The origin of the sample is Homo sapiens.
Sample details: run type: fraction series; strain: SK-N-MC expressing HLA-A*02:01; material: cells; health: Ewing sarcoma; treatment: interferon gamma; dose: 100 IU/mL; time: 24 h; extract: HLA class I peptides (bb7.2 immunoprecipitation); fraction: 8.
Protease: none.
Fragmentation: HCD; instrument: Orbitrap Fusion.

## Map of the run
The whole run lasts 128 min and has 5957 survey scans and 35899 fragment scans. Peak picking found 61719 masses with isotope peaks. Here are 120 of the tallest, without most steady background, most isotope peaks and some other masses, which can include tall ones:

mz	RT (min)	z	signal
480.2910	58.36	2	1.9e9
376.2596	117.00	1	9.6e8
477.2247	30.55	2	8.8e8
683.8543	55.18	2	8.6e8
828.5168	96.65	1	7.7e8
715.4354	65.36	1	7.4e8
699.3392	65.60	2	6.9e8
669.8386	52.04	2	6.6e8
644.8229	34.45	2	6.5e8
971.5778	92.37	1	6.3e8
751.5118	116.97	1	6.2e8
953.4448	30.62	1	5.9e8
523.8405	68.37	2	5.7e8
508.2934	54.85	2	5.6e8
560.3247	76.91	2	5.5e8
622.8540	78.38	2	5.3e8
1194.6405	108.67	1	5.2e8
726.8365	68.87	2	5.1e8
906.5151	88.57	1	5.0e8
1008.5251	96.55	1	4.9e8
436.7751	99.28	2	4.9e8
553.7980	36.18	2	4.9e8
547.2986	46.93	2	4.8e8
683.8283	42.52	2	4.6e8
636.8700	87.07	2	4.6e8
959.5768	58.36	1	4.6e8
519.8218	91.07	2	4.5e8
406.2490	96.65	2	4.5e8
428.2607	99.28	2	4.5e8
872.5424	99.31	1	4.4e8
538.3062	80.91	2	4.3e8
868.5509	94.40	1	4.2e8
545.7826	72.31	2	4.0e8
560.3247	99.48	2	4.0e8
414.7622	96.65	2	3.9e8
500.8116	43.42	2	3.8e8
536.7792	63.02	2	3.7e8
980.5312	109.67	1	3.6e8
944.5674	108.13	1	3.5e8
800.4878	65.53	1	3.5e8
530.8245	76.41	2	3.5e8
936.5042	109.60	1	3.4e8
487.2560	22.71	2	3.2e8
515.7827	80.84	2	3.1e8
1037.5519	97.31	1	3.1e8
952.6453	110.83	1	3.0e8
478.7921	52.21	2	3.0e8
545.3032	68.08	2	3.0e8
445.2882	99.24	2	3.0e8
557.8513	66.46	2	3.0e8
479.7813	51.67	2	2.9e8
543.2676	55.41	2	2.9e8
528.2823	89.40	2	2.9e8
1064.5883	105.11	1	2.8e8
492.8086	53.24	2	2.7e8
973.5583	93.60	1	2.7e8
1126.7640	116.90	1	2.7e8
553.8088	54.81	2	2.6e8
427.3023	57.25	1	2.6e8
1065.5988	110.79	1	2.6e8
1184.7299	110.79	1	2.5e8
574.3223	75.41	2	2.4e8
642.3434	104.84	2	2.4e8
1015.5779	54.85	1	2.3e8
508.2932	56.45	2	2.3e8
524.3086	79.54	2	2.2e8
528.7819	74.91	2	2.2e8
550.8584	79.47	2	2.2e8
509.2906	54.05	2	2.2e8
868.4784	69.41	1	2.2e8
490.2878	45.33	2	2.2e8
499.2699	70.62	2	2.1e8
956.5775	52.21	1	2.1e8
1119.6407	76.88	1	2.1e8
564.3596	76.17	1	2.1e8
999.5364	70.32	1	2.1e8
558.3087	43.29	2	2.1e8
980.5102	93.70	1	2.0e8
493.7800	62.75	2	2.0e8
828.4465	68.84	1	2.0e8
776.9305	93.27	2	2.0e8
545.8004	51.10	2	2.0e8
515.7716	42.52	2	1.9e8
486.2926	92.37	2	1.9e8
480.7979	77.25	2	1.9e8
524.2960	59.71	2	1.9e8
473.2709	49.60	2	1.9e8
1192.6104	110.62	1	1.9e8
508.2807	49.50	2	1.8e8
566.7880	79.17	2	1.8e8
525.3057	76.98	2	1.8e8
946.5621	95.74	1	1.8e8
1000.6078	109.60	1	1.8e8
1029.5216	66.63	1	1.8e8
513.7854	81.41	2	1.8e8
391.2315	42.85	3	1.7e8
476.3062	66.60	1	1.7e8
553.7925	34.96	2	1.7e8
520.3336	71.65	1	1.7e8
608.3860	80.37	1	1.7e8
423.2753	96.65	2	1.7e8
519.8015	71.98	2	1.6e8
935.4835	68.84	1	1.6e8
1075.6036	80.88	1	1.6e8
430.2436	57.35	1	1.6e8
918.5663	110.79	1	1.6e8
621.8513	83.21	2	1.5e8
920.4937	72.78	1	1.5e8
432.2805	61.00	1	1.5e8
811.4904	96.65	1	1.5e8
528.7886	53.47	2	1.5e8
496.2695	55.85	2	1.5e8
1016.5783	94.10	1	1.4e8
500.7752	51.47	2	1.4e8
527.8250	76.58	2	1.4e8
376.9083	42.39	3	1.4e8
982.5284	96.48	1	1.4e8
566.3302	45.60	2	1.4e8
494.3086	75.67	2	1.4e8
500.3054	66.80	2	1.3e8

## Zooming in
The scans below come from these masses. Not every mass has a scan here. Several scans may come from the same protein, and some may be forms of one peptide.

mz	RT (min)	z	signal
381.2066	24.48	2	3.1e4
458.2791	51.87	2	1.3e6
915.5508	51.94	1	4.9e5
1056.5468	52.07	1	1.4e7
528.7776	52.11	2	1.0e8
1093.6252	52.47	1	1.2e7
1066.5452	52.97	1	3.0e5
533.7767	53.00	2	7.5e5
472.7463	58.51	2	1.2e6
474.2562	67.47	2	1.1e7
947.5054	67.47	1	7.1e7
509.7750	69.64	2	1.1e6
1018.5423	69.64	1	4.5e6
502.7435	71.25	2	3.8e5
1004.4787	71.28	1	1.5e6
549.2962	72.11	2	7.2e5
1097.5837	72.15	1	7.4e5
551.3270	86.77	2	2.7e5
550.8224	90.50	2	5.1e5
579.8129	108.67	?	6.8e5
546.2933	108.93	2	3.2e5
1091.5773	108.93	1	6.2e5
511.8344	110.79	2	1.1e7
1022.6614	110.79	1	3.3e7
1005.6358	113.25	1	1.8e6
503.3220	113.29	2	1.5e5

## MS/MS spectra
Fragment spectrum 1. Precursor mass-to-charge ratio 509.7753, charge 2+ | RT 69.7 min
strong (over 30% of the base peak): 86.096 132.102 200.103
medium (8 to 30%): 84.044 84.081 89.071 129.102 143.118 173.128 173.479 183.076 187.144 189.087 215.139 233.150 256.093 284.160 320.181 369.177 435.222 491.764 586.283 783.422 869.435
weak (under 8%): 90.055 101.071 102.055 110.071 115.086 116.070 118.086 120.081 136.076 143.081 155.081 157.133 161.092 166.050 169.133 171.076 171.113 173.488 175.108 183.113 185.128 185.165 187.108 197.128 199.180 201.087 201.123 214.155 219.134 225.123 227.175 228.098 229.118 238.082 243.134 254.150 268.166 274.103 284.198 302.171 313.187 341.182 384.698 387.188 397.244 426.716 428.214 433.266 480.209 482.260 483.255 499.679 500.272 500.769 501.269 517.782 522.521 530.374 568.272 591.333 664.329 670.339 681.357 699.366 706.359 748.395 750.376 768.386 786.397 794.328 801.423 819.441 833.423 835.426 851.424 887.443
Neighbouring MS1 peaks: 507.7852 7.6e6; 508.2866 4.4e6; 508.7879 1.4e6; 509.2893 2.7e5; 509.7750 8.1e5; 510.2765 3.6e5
Fragment assignments:
ion	m/z
y1 +I	132.102
y2 +T	233.150
y3 +S	320.181
y4 +L	433.266
y6 +GT	591.333
y7 +D	706.359
y8 +I	819.441
b2 +AQ	200.103
b3 +I	313.187
b4 +D	428.214
b6 +GT	586.283
b7 +L	699.366
b8 +S	786.397
b9 +T	887.443
y2-H2O	215.139
y3-H2O	302.171
b2-NH3	183.076
b6-H2O	568.272
b7-H2O	681.357
b8-H2O	768.386
b9-H2O	869.435
prec-H2O²⁺	500.769
int. ST-CO	161.092
int. ST-H2O	171.076
int. LS-CO	173.128
int. LS-H2O	183.113
int. ST	189.087
int. LS	201.123
int. ID	229.118
int. DGT-H2O	256.093
int. DGT	274.103
int. IDGT	387.188
immonium Q-NH3	84.044
immonium L/I	86.096
immonium Q	101.071
Best candidate: AQIDGTLSTI, 99%

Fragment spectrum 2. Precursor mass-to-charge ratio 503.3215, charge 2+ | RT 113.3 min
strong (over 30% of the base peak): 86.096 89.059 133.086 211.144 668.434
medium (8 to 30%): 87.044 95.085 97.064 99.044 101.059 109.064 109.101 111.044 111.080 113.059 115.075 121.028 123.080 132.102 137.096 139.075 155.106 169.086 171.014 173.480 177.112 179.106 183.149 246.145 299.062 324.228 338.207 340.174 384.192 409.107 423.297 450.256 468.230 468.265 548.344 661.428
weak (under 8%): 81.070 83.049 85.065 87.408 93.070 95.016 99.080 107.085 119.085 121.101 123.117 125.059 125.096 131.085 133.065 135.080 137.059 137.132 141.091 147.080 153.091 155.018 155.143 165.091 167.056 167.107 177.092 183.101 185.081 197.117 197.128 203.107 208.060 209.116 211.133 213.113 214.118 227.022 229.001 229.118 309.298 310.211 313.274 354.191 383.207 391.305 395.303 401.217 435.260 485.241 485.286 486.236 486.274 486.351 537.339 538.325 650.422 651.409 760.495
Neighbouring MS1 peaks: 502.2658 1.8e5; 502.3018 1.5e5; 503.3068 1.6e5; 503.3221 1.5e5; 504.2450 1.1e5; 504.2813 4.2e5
Fragment assignments:
ion	m/z
y1 +L	132.102
y2 +N	246.145
y6	668.434
b3 +[Gln->pyro-Glu]-QLL	338.207
b4 +P	435.260
b5 +L	548.344
b6 +I	661.428
b7 +V	760.495
y2-NH3	229.118
y6-NH3	651.409
a2	197.128
a3	310.211
int. LLP	324.228
int. PLIV	423.297
int. PLIVN	537.339
immonium L/I	86.096
Best candidate: [Gln->pyro-Glu]-QLLPLIVNL, 99%

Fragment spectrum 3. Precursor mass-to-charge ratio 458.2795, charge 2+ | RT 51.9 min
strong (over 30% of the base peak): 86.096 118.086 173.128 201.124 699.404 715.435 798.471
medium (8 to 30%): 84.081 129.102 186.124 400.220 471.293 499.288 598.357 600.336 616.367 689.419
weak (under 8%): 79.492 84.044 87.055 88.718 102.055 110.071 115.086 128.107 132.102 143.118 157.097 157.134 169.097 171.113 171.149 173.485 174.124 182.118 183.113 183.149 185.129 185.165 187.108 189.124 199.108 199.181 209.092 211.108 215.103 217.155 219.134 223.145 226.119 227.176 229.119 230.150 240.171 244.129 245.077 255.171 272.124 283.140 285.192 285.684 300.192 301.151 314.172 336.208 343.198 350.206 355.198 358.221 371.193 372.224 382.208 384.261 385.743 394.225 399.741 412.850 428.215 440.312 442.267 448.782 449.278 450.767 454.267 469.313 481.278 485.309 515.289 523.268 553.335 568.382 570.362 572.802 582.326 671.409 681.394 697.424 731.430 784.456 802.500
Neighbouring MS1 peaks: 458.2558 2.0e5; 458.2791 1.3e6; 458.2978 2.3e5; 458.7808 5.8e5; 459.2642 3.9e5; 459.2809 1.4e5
Fragment assignments:
ion	m/z
y1 +V	118.086
y2 +V	217.155
y6	616.367
y7 +V	715.435
y7²⁺	358.221
b2 +SL	201.124
b3 +V	300.192
b5 +GK	485.309
b6 +D	600.336
b7 +V	699.404
b7²⁺	350.206
b8 +V	798.471
b8²⁺	399.741
y6-H2O	598.357
y7-H2O	697.424
b2-H2O	183.113
b6-H2O	582.326
b7-H2O	681.394
a2	173.128
a7	671.409
prec-H2O²⁺	449.278
int. VG-CO	129.102
int. VG	157.097
int. GK	186.124
int. DV-CO	187.108
int. DV	215.103
int. KD	244.129
int. VGK	285.192
int. GKD	301.151
int. DVV	314.172
int. KDV	343.198
int. VGKD	400.220
int. KDVV	442.267
immonium K-NH3	84.081
immonium L/I	86.096
Best candidate: SLVGKDVVV, 99%

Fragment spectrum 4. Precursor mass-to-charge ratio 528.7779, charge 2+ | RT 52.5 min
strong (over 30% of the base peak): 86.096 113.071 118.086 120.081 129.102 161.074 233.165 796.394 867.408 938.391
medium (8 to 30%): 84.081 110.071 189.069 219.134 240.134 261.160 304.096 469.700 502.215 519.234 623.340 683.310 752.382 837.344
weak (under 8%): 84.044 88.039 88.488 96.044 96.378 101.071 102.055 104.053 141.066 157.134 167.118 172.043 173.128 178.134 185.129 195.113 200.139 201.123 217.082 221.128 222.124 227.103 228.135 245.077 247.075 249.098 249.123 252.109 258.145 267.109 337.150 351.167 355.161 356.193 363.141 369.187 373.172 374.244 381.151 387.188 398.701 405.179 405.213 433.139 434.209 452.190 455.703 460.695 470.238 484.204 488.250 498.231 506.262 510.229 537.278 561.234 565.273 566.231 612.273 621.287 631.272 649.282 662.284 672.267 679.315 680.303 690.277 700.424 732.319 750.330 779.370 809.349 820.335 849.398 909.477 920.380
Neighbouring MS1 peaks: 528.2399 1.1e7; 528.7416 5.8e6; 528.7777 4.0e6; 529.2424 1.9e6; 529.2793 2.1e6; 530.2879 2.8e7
Fragment assignments:
ion	m/z
y1 +V	118.086
y3 +HN	369.187
y4 +E	498.231
y5 +N	612.273
y6 +A	683.310
y7 +L	796.394
y7²⁺	398.701
y8 +I	909.477
b2 +FI	261.160
b3 +L	374.244
b8²⁺	470.238
y7-NH3	779.370
a2	233.165
int. NEH-H2O	363.141
int. NEH	381.151
int. ANEH	452.190
immonium E-H2O	84.044
immonium L/I	86.096
immonium E	102.055
immonium H	110.071
immonium F	120.081
Best candidate: FILANEHNV, 99%
Probable co-eluting peptide: GMDEKEFTV (2+, m/z 528.24): b2 189.069, y2 219.134, b3 304.096, b4 433.139, b5 561.234, y5 623.340, b6 690.277, y6 752.382, b7 837.344, y7 867.408, b8 938.391

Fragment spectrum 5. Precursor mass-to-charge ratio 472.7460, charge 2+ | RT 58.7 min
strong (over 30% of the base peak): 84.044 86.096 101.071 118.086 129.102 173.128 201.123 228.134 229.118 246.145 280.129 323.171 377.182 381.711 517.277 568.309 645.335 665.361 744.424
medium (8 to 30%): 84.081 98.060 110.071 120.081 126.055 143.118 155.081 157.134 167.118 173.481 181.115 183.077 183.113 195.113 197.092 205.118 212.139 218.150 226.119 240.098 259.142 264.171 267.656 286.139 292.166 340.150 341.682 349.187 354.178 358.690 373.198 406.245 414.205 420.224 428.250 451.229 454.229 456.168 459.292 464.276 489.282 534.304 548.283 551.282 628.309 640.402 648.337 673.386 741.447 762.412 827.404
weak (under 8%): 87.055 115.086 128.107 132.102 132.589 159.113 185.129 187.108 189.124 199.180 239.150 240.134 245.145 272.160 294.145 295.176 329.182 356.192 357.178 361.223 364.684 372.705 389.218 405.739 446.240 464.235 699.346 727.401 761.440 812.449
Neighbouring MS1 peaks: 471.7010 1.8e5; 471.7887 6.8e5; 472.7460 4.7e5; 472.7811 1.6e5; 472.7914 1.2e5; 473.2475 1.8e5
Fragment assignments:
ion	m/z
y1 +V	118.086
y2 +Q	246.145
y5 +PPQ	568.309
y6 +P	665.361
y7 +P	762.412
b2 +[Gln->pyro-Glu]-QA	183.077
b3 +P	280.129
b4 +P	377.182
b7 +PPQ	699.346
b8 +Q	827.404
y2-H2O	228.134
y2-NH3	229.118
y3-H2O	356.192
y3-NH3	357.178
y4-NH3	454.229
y5-NH3	551.282
y6-NH3	648.337
a1	84.044
a2	155.081
a4	349.187
prec-NH3²⁺	464.235
int. PPP	292.166
int. PPQ	323.171
int. PQQ	354.178
int. PPPP	389.218
int. PPPQ	420.224
int. PPQQ	451.229
int. PPPPQ	517.277
int. PPPQQ	548.283
int. PPPPQQ	645.335
immonium Q	101.071
Best candidate: [Gln->pyro-Glu]-QAPPPPQQV, 99%

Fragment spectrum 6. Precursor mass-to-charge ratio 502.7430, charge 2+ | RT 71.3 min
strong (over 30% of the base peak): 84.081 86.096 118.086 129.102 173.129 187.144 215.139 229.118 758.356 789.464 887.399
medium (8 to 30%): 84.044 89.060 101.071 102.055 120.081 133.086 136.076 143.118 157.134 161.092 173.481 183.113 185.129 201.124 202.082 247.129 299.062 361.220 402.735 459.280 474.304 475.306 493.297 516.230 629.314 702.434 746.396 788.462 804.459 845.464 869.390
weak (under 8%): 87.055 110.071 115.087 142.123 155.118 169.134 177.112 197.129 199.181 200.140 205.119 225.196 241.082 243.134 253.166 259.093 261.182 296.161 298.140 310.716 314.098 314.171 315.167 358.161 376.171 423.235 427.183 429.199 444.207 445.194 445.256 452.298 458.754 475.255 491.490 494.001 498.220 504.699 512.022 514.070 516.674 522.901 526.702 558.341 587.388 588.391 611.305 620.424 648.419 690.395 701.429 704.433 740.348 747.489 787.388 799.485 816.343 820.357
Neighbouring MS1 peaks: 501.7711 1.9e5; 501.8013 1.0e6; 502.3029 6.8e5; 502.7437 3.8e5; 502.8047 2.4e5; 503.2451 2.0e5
Fragment assignments:
ion	m/z
y1 +V	118.086
y2 +E	247.129
y3 +E	376.171
y7	820.357
b2 +AL	185.129
b3 +E	314.171
b4 +D	429.199
b5 +S	516.230
b6 +L	629.314
b7 +E	758.356
b8 +E	887.399
y2-H2O	229.118
y3-H2O	358.161
b3-H2O	296.161
b5-H2O	498.220
b6-H2O	611.305
b7-H2O	740.348
b8-H2O	869.390
a2	157.134
int. LEDS	445.194
immonium E-H2O	84.044
immonium L/I	86.096
immonium E	102.055
Best candidate: ALEDSLEEV, 99%
Probable co-eluting peptide: TLSNLLRSV (2+, m/z 501.80): y2 205.119, b2 215.139, y3 361.220, y4 474.304, y5 587.388, y6 701.429, y7 788.462

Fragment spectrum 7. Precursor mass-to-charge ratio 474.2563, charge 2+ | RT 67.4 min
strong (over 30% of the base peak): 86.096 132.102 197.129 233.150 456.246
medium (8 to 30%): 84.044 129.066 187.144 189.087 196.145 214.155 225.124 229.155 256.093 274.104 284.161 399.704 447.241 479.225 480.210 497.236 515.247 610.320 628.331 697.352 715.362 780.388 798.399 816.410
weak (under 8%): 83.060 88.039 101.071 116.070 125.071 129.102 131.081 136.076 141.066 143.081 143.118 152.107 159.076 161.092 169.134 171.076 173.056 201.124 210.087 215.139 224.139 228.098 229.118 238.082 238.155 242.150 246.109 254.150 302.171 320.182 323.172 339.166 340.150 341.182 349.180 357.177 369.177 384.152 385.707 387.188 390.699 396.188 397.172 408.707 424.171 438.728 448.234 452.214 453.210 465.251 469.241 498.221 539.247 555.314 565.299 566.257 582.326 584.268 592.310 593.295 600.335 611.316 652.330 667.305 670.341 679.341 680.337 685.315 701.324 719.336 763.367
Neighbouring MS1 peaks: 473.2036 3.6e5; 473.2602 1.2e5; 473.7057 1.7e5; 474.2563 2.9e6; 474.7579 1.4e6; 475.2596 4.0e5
Compared with scan 1, this peptide measures about 71.04 Da lighter. Recurring here: that scan's y1, y2 and y3. Moved by the same mass: scan 1's b3 to 242.150 (b2 here), b4 to 357.177 (b3 here), b6 to 515.247 (b5 here), b7 to 628.331 (b6 here), b8 to 715.362 (b7 here).
Fragment assignments:
ion	m/z
y1 +I	132.102
y2 +T	233.150
y3 +S	320.182
b2 +QI	242.150
b3 +D	357.177
b5 +GT	515.247
b6 +L	628.331
b7 +S	715.362
b8 +T	816.410
y2-H2O	215.139
y3-H2O	302.171
b2-H2O	224.139
b2-NH3	225.124
b3-H2O	339.166
b3-NH3	340.150
b4-H2O	396.188
b4-NH3	397.172
b5-H2O	497.236
b5-NH3	498.221
b6-H2O	610.320
b7-H2O	697.352
b8-H2O	798.399
a1	101.071
a2	214.155
a6	600.335
prec-H2O²⁺	465.251
int. GT-CO	131.081
int. GT-H2O	141.066
int. GT	159.076
int. ST-CO	161.092
int. ST-H2O	171.076
int. DG	173.056
int. ST	189.087
int. LS	201.124
int. ID	229.118
int. DGT-H2O	256.093
int. DGT	274.104
int. IDGT	387.188
immonium Q-NH3	84.044
immonium L/I	86.096
immonium D	88.039
Best candidate: QIDGTLSTI, 99%

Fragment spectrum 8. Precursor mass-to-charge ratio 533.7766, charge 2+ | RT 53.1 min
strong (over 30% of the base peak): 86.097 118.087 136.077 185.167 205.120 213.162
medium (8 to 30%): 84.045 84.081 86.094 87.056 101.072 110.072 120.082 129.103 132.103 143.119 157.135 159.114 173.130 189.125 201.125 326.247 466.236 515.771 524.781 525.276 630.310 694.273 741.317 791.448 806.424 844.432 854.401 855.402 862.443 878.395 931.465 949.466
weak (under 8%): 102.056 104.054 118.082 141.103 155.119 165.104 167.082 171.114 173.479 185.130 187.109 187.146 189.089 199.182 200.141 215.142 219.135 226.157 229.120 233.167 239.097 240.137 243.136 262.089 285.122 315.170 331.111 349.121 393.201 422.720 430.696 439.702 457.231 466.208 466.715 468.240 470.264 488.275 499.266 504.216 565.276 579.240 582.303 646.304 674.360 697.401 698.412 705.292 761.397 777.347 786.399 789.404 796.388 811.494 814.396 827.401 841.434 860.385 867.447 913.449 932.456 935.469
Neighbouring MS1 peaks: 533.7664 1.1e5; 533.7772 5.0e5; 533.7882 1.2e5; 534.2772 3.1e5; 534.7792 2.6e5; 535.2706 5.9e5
Fragment assignments:
ion	m/z
y1 +V	118.087
y2 +S	205.120
y4 +ST	393.201
y7 +SNM[Oxidation]	741.317
y8 +I	854.401
b2 +VL	213.162
b3 +I	326.247
b6 +SNM[Oxidation]	674.360
b7 +S	761.397
b8 +T	862.443
y2-H2O	187.109
b8-H2O	844.432
b9-H2O	931.465
b9-NH3	932.456
a2	185.167
prec-H2O²⁺	524.781
int. IS-CO	173.130
int. ST	189.089
int. IS	201.125
int. NM[Oxidation]	262.089
int. ISN	315.170
int. SNM[Oxidation]-H2O	331.111
int. SNM[Oxidation]	349.121
immonium L/I	86.097
immonium N	87.056
immonium M	104.054
Best candidate: VLISNM[Oxidation]STSV, 99%

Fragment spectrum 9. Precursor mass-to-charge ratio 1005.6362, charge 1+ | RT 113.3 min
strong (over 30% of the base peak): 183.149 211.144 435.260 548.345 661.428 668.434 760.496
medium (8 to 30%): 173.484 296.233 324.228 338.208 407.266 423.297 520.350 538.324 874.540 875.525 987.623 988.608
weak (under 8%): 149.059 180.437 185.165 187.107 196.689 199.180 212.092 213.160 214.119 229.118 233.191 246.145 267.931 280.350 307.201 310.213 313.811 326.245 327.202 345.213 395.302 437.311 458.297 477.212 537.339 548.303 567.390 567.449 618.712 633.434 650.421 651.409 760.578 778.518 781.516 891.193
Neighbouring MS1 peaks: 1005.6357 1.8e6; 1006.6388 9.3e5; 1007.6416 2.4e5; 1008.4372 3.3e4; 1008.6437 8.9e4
The same neutral mass as scan 2, in a different charge state and at about the same time. Shared peaks include scan 2's b3, b4, b5, b6, b7, y2 and y6.
Fragment assignments:
ion	m/z
y2 +NL	246.145
y3 +V	345.213
y4 +I	458.297
y6 +PL	668.434
y7 +L	781.516
b3 +[Gln->pyro-Glu]-QLL	338.208
b4 +P	435.260
b5 +L	548.345
b6 +I	661.428
b7 +V	760.496
b8 +N	874.540
y3-H2O	327.202
y6-NH3	651.409
a3	310.213
a4	407.266
a5	520.350
a6	633.434
prec-H2O	987.623
prec-NH3	988.608
int. LP-CO	183.149
int. IV-CO	185.165
int. LP	211.144
int. IV	213.160
int. VN	214.119
int. LLP	324.228
int. LIV	326.245
int. PLIV	423.297
int. LLPL	437.311
int. PLIVN	537.339
Best candidate: [Gln->pyro-Glu]-QLLPLIVNL, 99%

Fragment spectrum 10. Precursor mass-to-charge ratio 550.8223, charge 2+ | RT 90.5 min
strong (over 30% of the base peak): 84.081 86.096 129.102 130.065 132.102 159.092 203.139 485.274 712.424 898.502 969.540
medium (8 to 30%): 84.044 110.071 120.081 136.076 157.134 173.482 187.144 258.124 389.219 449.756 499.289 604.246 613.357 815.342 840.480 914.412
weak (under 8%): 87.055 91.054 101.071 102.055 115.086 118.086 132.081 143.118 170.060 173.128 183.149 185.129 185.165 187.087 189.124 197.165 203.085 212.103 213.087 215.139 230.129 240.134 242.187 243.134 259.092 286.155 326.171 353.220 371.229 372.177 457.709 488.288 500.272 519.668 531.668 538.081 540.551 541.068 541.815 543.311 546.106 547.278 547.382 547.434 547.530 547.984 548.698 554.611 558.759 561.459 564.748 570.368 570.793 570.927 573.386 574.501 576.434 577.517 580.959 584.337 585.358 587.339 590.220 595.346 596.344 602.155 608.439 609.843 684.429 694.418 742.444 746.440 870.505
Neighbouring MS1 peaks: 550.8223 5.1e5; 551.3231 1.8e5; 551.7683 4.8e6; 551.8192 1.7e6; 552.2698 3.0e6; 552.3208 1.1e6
Fragment assignments:
ion	m/z
y1 +I	132.102
y2 +A	203.139
y3 +W	389.219
y4 +V	488.288
b2 +KL	242.187
b3 +E	371.229
b4 +E	500.272
b5 +L	613.357
b6 +V	712.424
b7 +W	898.502
b7²⁺	449.756
b8 +A	969.540
b8²⁺	485.274
y2-H2O	185.129
b3-H2O	353.220
b5-H2O	595.346
b6-H2O	694.418
a5	585.358
a6	684.429
a7	870.505
prec-H2O²⁺	541.815
int. LE-CO	215.139
int. WA-CO	230.129
int. LE	243.134
int. WA	258.124
int. EE	259.092
int. VW	286.155
int. LEE	372.177
immonium E-H2O	84.044
immonium K-NH3	84.081
immonium L/I	86.096
immonium E	102.055
immonium W	159.092
Best candidate: KLEELVWAI, 99%
Probable co-eluting peptide: M[Oxidation]MPDLPNVGL (2+, m/z 551.77): y2 189.124, y5 499.289, b5 604.246, b7 815.342, b8 914.412

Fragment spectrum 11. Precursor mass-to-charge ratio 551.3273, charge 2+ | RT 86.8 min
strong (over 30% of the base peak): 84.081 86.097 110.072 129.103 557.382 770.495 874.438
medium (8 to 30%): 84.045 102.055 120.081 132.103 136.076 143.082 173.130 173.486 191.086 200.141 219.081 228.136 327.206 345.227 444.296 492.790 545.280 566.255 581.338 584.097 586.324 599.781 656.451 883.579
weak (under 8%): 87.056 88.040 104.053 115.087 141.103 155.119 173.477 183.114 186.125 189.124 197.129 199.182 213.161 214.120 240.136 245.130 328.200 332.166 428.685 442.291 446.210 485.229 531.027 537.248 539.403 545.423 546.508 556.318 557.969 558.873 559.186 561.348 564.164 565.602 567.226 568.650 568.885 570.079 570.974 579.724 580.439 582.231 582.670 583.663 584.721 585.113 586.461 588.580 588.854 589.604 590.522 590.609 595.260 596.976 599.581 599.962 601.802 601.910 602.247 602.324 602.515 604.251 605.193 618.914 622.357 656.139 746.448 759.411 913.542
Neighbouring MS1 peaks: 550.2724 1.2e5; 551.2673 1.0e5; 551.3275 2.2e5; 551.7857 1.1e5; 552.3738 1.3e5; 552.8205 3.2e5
Fragment assignments:
ion	m/z
y2 +AV	189.124
y3 +R	345.227
y4 +V	444.296
y5 +L	557.382
y6 +V	656.451
y7 +N	770.495
y8 +L	883.579
y8²⁺	442.291
b2 +SM	219.081
b3 +L	332.166
b4 +N	446.210
b5 +V	545.280
b8 +LVR	913.542
b9²⁺ +A	492.790
y3-NH3	328.200
a2	191.086
int. LNV	327.206
immonium L/I	86.097
immonium N	87.056
immonium M	104.053
Best candidate: SMLNVLVRAV, 99%

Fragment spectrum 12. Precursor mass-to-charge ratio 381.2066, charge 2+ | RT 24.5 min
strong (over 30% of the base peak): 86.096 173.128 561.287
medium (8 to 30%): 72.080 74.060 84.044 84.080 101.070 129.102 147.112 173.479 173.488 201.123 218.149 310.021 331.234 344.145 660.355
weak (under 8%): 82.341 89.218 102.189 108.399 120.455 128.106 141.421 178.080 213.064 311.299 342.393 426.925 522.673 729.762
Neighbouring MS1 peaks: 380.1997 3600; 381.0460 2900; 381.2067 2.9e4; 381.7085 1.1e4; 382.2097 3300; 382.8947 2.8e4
Fragment assignments: nothing assigned
Best candidate: unknown

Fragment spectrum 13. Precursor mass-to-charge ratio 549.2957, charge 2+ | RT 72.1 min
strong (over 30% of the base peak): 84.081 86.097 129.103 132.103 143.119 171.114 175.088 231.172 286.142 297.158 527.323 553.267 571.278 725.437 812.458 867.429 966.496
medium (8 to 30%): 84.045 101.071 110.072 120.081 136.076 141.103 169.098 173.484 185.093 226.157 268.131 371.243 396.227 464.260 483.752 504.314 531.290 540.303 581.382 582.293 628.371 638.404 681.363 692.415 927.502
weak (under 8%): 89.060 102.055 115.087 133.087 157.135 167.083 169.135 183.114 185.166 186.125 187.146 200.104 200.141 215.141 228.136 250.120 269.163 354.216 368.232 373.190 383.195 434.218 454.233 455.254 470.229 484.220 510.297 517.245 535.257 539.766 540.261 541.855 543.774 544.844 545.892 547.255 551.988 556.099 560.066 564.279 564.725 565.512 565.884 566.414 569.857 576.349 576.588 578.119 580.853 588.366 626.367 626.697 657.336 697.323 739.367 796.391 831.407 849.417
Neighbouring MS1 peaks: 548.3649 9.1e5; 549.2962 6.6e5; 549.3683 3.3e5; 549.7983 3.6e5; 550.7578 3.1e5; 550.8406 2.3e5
Fragment assignments:
ion	m/z
y1 +I	132.103
y2 +V	231.172
y5 +PAQ	527.323
y6 +T	628.371
y8 +PS	812.458
b2 +GL	171.114
b3 +D	286.142
b4 +P	383.195
b5 +S	470.229
b6 +T	571.278
b8 +PA	739.367
b9 +Q	867.429
b10 +V	966.496
y5-NH3	510.297
b3-H2O	268.131
b6-H2O	553.267
b9-H2O	849.417
a2	143.119
int. PA-CO	141.103
int. PS-H2O	167.083
int. PA	169.098
int. PS	185.093
int. AQ	200.104
int. QV-CO	200.141
int. QV	228.136
int. PAQ	297.158
int. PAQV	396.227
int. PSTPA	454.233
int. PSTPAQ	582.293
immonium Q-NH3	84.045
immonium L/I	86.097
immonium Q	101.071
Best candidate: GLDPSTPAQVI, 99%

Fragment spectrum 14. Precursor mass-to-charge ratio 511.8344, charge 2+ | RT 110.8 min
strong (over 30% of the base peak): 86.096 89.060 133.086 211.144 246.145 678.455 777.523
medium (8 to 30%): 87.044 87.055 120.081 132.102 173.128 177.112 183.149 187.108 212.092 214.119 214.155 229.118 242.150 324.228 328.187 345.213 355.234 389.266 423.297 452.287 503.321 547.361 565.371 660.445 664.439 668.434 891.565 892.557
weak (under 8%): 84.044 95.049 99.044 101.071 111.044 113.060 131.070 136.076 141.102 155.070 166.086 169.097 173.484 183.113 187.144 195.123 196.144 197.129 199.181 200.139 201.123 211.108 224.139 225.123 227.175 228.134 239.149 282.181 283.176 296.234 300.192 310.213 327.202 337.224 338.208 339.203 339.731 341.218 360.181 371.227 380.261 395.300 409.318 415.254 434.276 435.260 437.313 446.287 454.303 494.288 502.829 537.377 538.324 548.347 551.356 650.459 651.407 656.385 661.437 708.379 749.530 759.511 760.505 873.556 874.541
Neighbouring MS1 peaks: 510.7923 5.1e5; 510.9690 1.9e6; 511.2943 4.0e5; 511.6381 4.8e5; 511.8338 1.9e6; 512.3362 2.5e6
Against scan 9, the neutral mass is about 17.03 Da heavier. The peaks in common include that scan's y2, y3 and y6. Moved by the same mass: scan 9's b3 to 355.234, b4 to 452.287, b5 to 565.371, b6 to 678.455, b7 to 777.523.
Fragment assignments:
ion	m/z
y1 +L	132.102
y2 +N	246.145
y3 +V	345.213
y6 +PLI	668.434
b2 +QL	242.150
b3 +L	355.234
b4 +P	452.287
b5 +L	565.371
b6 +I	678.455
b7 +V	777.523
b8 +N	891.565
y2-H2O	228.134
y2-NH3	229.118
y3-H2O	327.202
y3-NH3	328.187
y6-NH3	651.407
b2-H2O	224.139
b2-NH3	225.123
b3-H2O	337.224
b3-NH3	338.208
b4-H2O	434.276
b4-NH3	435.260
b5-H2O	547.361
b5-NH3	548.347
b6-H2O	660.445
b7-H2O	759.511
b7-NH3	760.505
b8-H2O	873.556
b8-NH3	874.541
a1	101.071
a2	214.155
a5	537.377
a6	650.459
a7	749.530
prec-H2O²⁺	502.829
prec-NH3²⁺	503.321
int. LP-CO	183.149
int. LL-CO	199.181
int. LP	211.144
int. VN	214.119
int. LL	227.175
int. LLP	324.228
int. PLIV	423.297
int. LLPL	437.313
immonium Q-NH3	84.044
immonium L/I	86.096
immonium N	87.055
Best candidate: QLLPLIVNL, 99%

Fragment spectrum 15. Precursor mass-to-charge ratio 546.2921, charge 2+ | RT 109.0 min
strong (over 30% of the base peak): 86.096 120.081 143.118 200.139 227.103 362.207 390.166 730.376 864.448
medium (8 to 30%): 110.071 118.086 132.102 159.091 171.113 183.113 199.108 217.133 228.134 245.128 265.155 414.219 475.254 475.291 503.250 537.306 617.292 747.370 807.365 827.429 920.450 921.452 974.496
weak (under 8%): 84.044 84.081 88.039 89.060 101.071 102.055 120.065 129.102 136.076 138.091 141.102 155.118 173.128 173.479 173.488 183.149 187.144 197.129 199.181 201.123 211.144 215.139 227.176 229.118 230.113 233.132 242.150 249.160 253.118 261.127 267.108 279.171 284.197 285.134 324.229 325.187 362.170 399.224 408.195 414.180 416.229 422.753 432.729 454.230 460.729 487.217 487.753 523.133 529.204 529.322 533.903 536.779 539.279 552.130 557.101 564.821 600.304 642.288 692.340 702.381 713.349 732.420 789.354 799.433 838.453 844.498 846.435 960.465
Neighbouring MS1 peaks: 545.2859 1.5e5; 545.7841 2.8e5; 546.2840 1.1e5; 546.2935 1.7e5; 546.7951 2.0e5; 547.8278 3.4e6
Fragment assignments:
ion	m/z
y1 +V	118.086
y2 +F	265.155
y3 +P	362.207
y4 +L	475.291
y7 +PEY	864.448
b2 +NL	228.134
b3 +P	325.187
b4 +E	454.230
b5 +Y	617.292
b6 +L	730.376
b7 +P	827.429
b8 +F	974.496
y7-H2O	846.435
b6-NH3	713.349
a2	200.139
a6	702.381
a7	799.433
int. LP-CO	183.149
int. PE-CO	199.108
int. LP	211.144
int. PF-CO	217.133
int. PE	227.103
int. PF	245.128
int. PEY	390.166
int. LPEY	503.250
int. PEYLP	600.304
int. PEYLPF	747.370
immonium E-H2O	84.044
immonium L/I	86.096
immonium E	102.055
immonium F	120.081
immonium Y	136.076
Best candidate: NLPEYLPFV, 99%

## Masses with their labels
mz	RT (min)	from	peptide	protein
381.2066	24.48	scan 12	unassigned	-
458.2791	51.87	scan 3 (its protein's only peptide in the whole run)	SLVGKDVVV	LSM2 (rests on one peptide)
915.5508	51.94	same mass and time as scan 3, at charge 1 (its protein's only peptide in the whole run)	SLVGKDVVV	LSM2 (rests on one peptide)
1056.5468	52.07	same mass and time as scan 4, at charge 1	FILANEHNV	IPO5
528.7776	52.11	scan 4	FILANEHNV	IPO5
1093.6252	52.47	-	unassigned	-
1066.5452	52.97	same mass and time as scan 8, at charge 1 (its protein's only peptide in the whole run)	VLISNM[Oxidation]STSV	AP1G1 (rests on one peptide)
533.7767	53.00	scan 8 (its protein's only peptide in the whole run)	VLISNM[Oxidation]STSV	AP1G1 (rests on one peptide)
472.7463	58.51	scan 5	[Gln->pyro-Glu]-QAPPPPQQV	FOXJ3
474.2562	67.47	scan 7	QIDGTLSTI	CHMP4B (or a close relative)
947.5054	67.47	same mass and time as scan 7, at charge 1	QIDGTLSTI	CHMP4B (or a close relative)
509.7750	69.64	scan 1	AQIDGTLSTI	CHMP4B (or a close relative)
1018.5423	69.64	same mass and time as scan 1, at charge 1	AQIDGTLSTI	CHMP4B (or a close relative)
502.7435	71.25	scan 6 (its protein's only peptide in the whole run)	ALEDSLEEV	PBXIP1 (rests on one peptide)
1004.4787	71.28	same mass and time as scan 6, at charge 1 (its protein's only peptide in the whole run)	ALEDSLEEV	PBXIP1 (rests on one peptide)
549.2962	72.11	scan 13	GLDPSTPAQVI	LPIN1
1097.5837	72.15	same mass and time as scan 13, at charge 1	GLDPSTPAQVI	LPIN1
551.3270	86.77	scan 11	SMLNVLVRAV	IER2
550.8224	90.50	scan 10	KLEELVWAI	DIS3L
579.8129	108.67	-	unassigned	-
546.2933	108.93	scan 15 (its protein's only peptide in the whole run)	NLPEYLPFV	CAND1 (rests on one peptide)
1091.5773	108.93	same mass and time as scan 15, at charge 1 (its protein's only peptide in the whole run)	NLPEYLPFV	CAND1 (rests on one peptide)
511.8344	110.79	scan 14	QLLPLIVNL	IPO5 (or a close relative)
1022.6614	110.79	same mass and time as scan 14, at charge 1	QLLPLIVNL	IPO5 (or a close relative)
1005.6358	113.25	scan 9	[Gln->pyro-Glu]-QLLPLIVNL	IPO5 (or a close relative)
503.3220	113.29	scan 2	[Gln->pyro-Glu]-QLLPLIVNL	IPO5 (or a close relative)

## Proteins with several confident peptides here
- Scans 1 and 7: 2 peptides of Charged multivesicular body protein 4b (CHMP4B, Q9H444). These scans cover residues 80-89 of its 224 residues. Each could also come from a close relative.
- Scans 2, 4, 9 and 14: 2 peptides of Importin-5 (IPO5, O00410). These scans cover residues 200-208 and 863-871 of its 1097 residues. 1 of the peptides could also come from a close relative.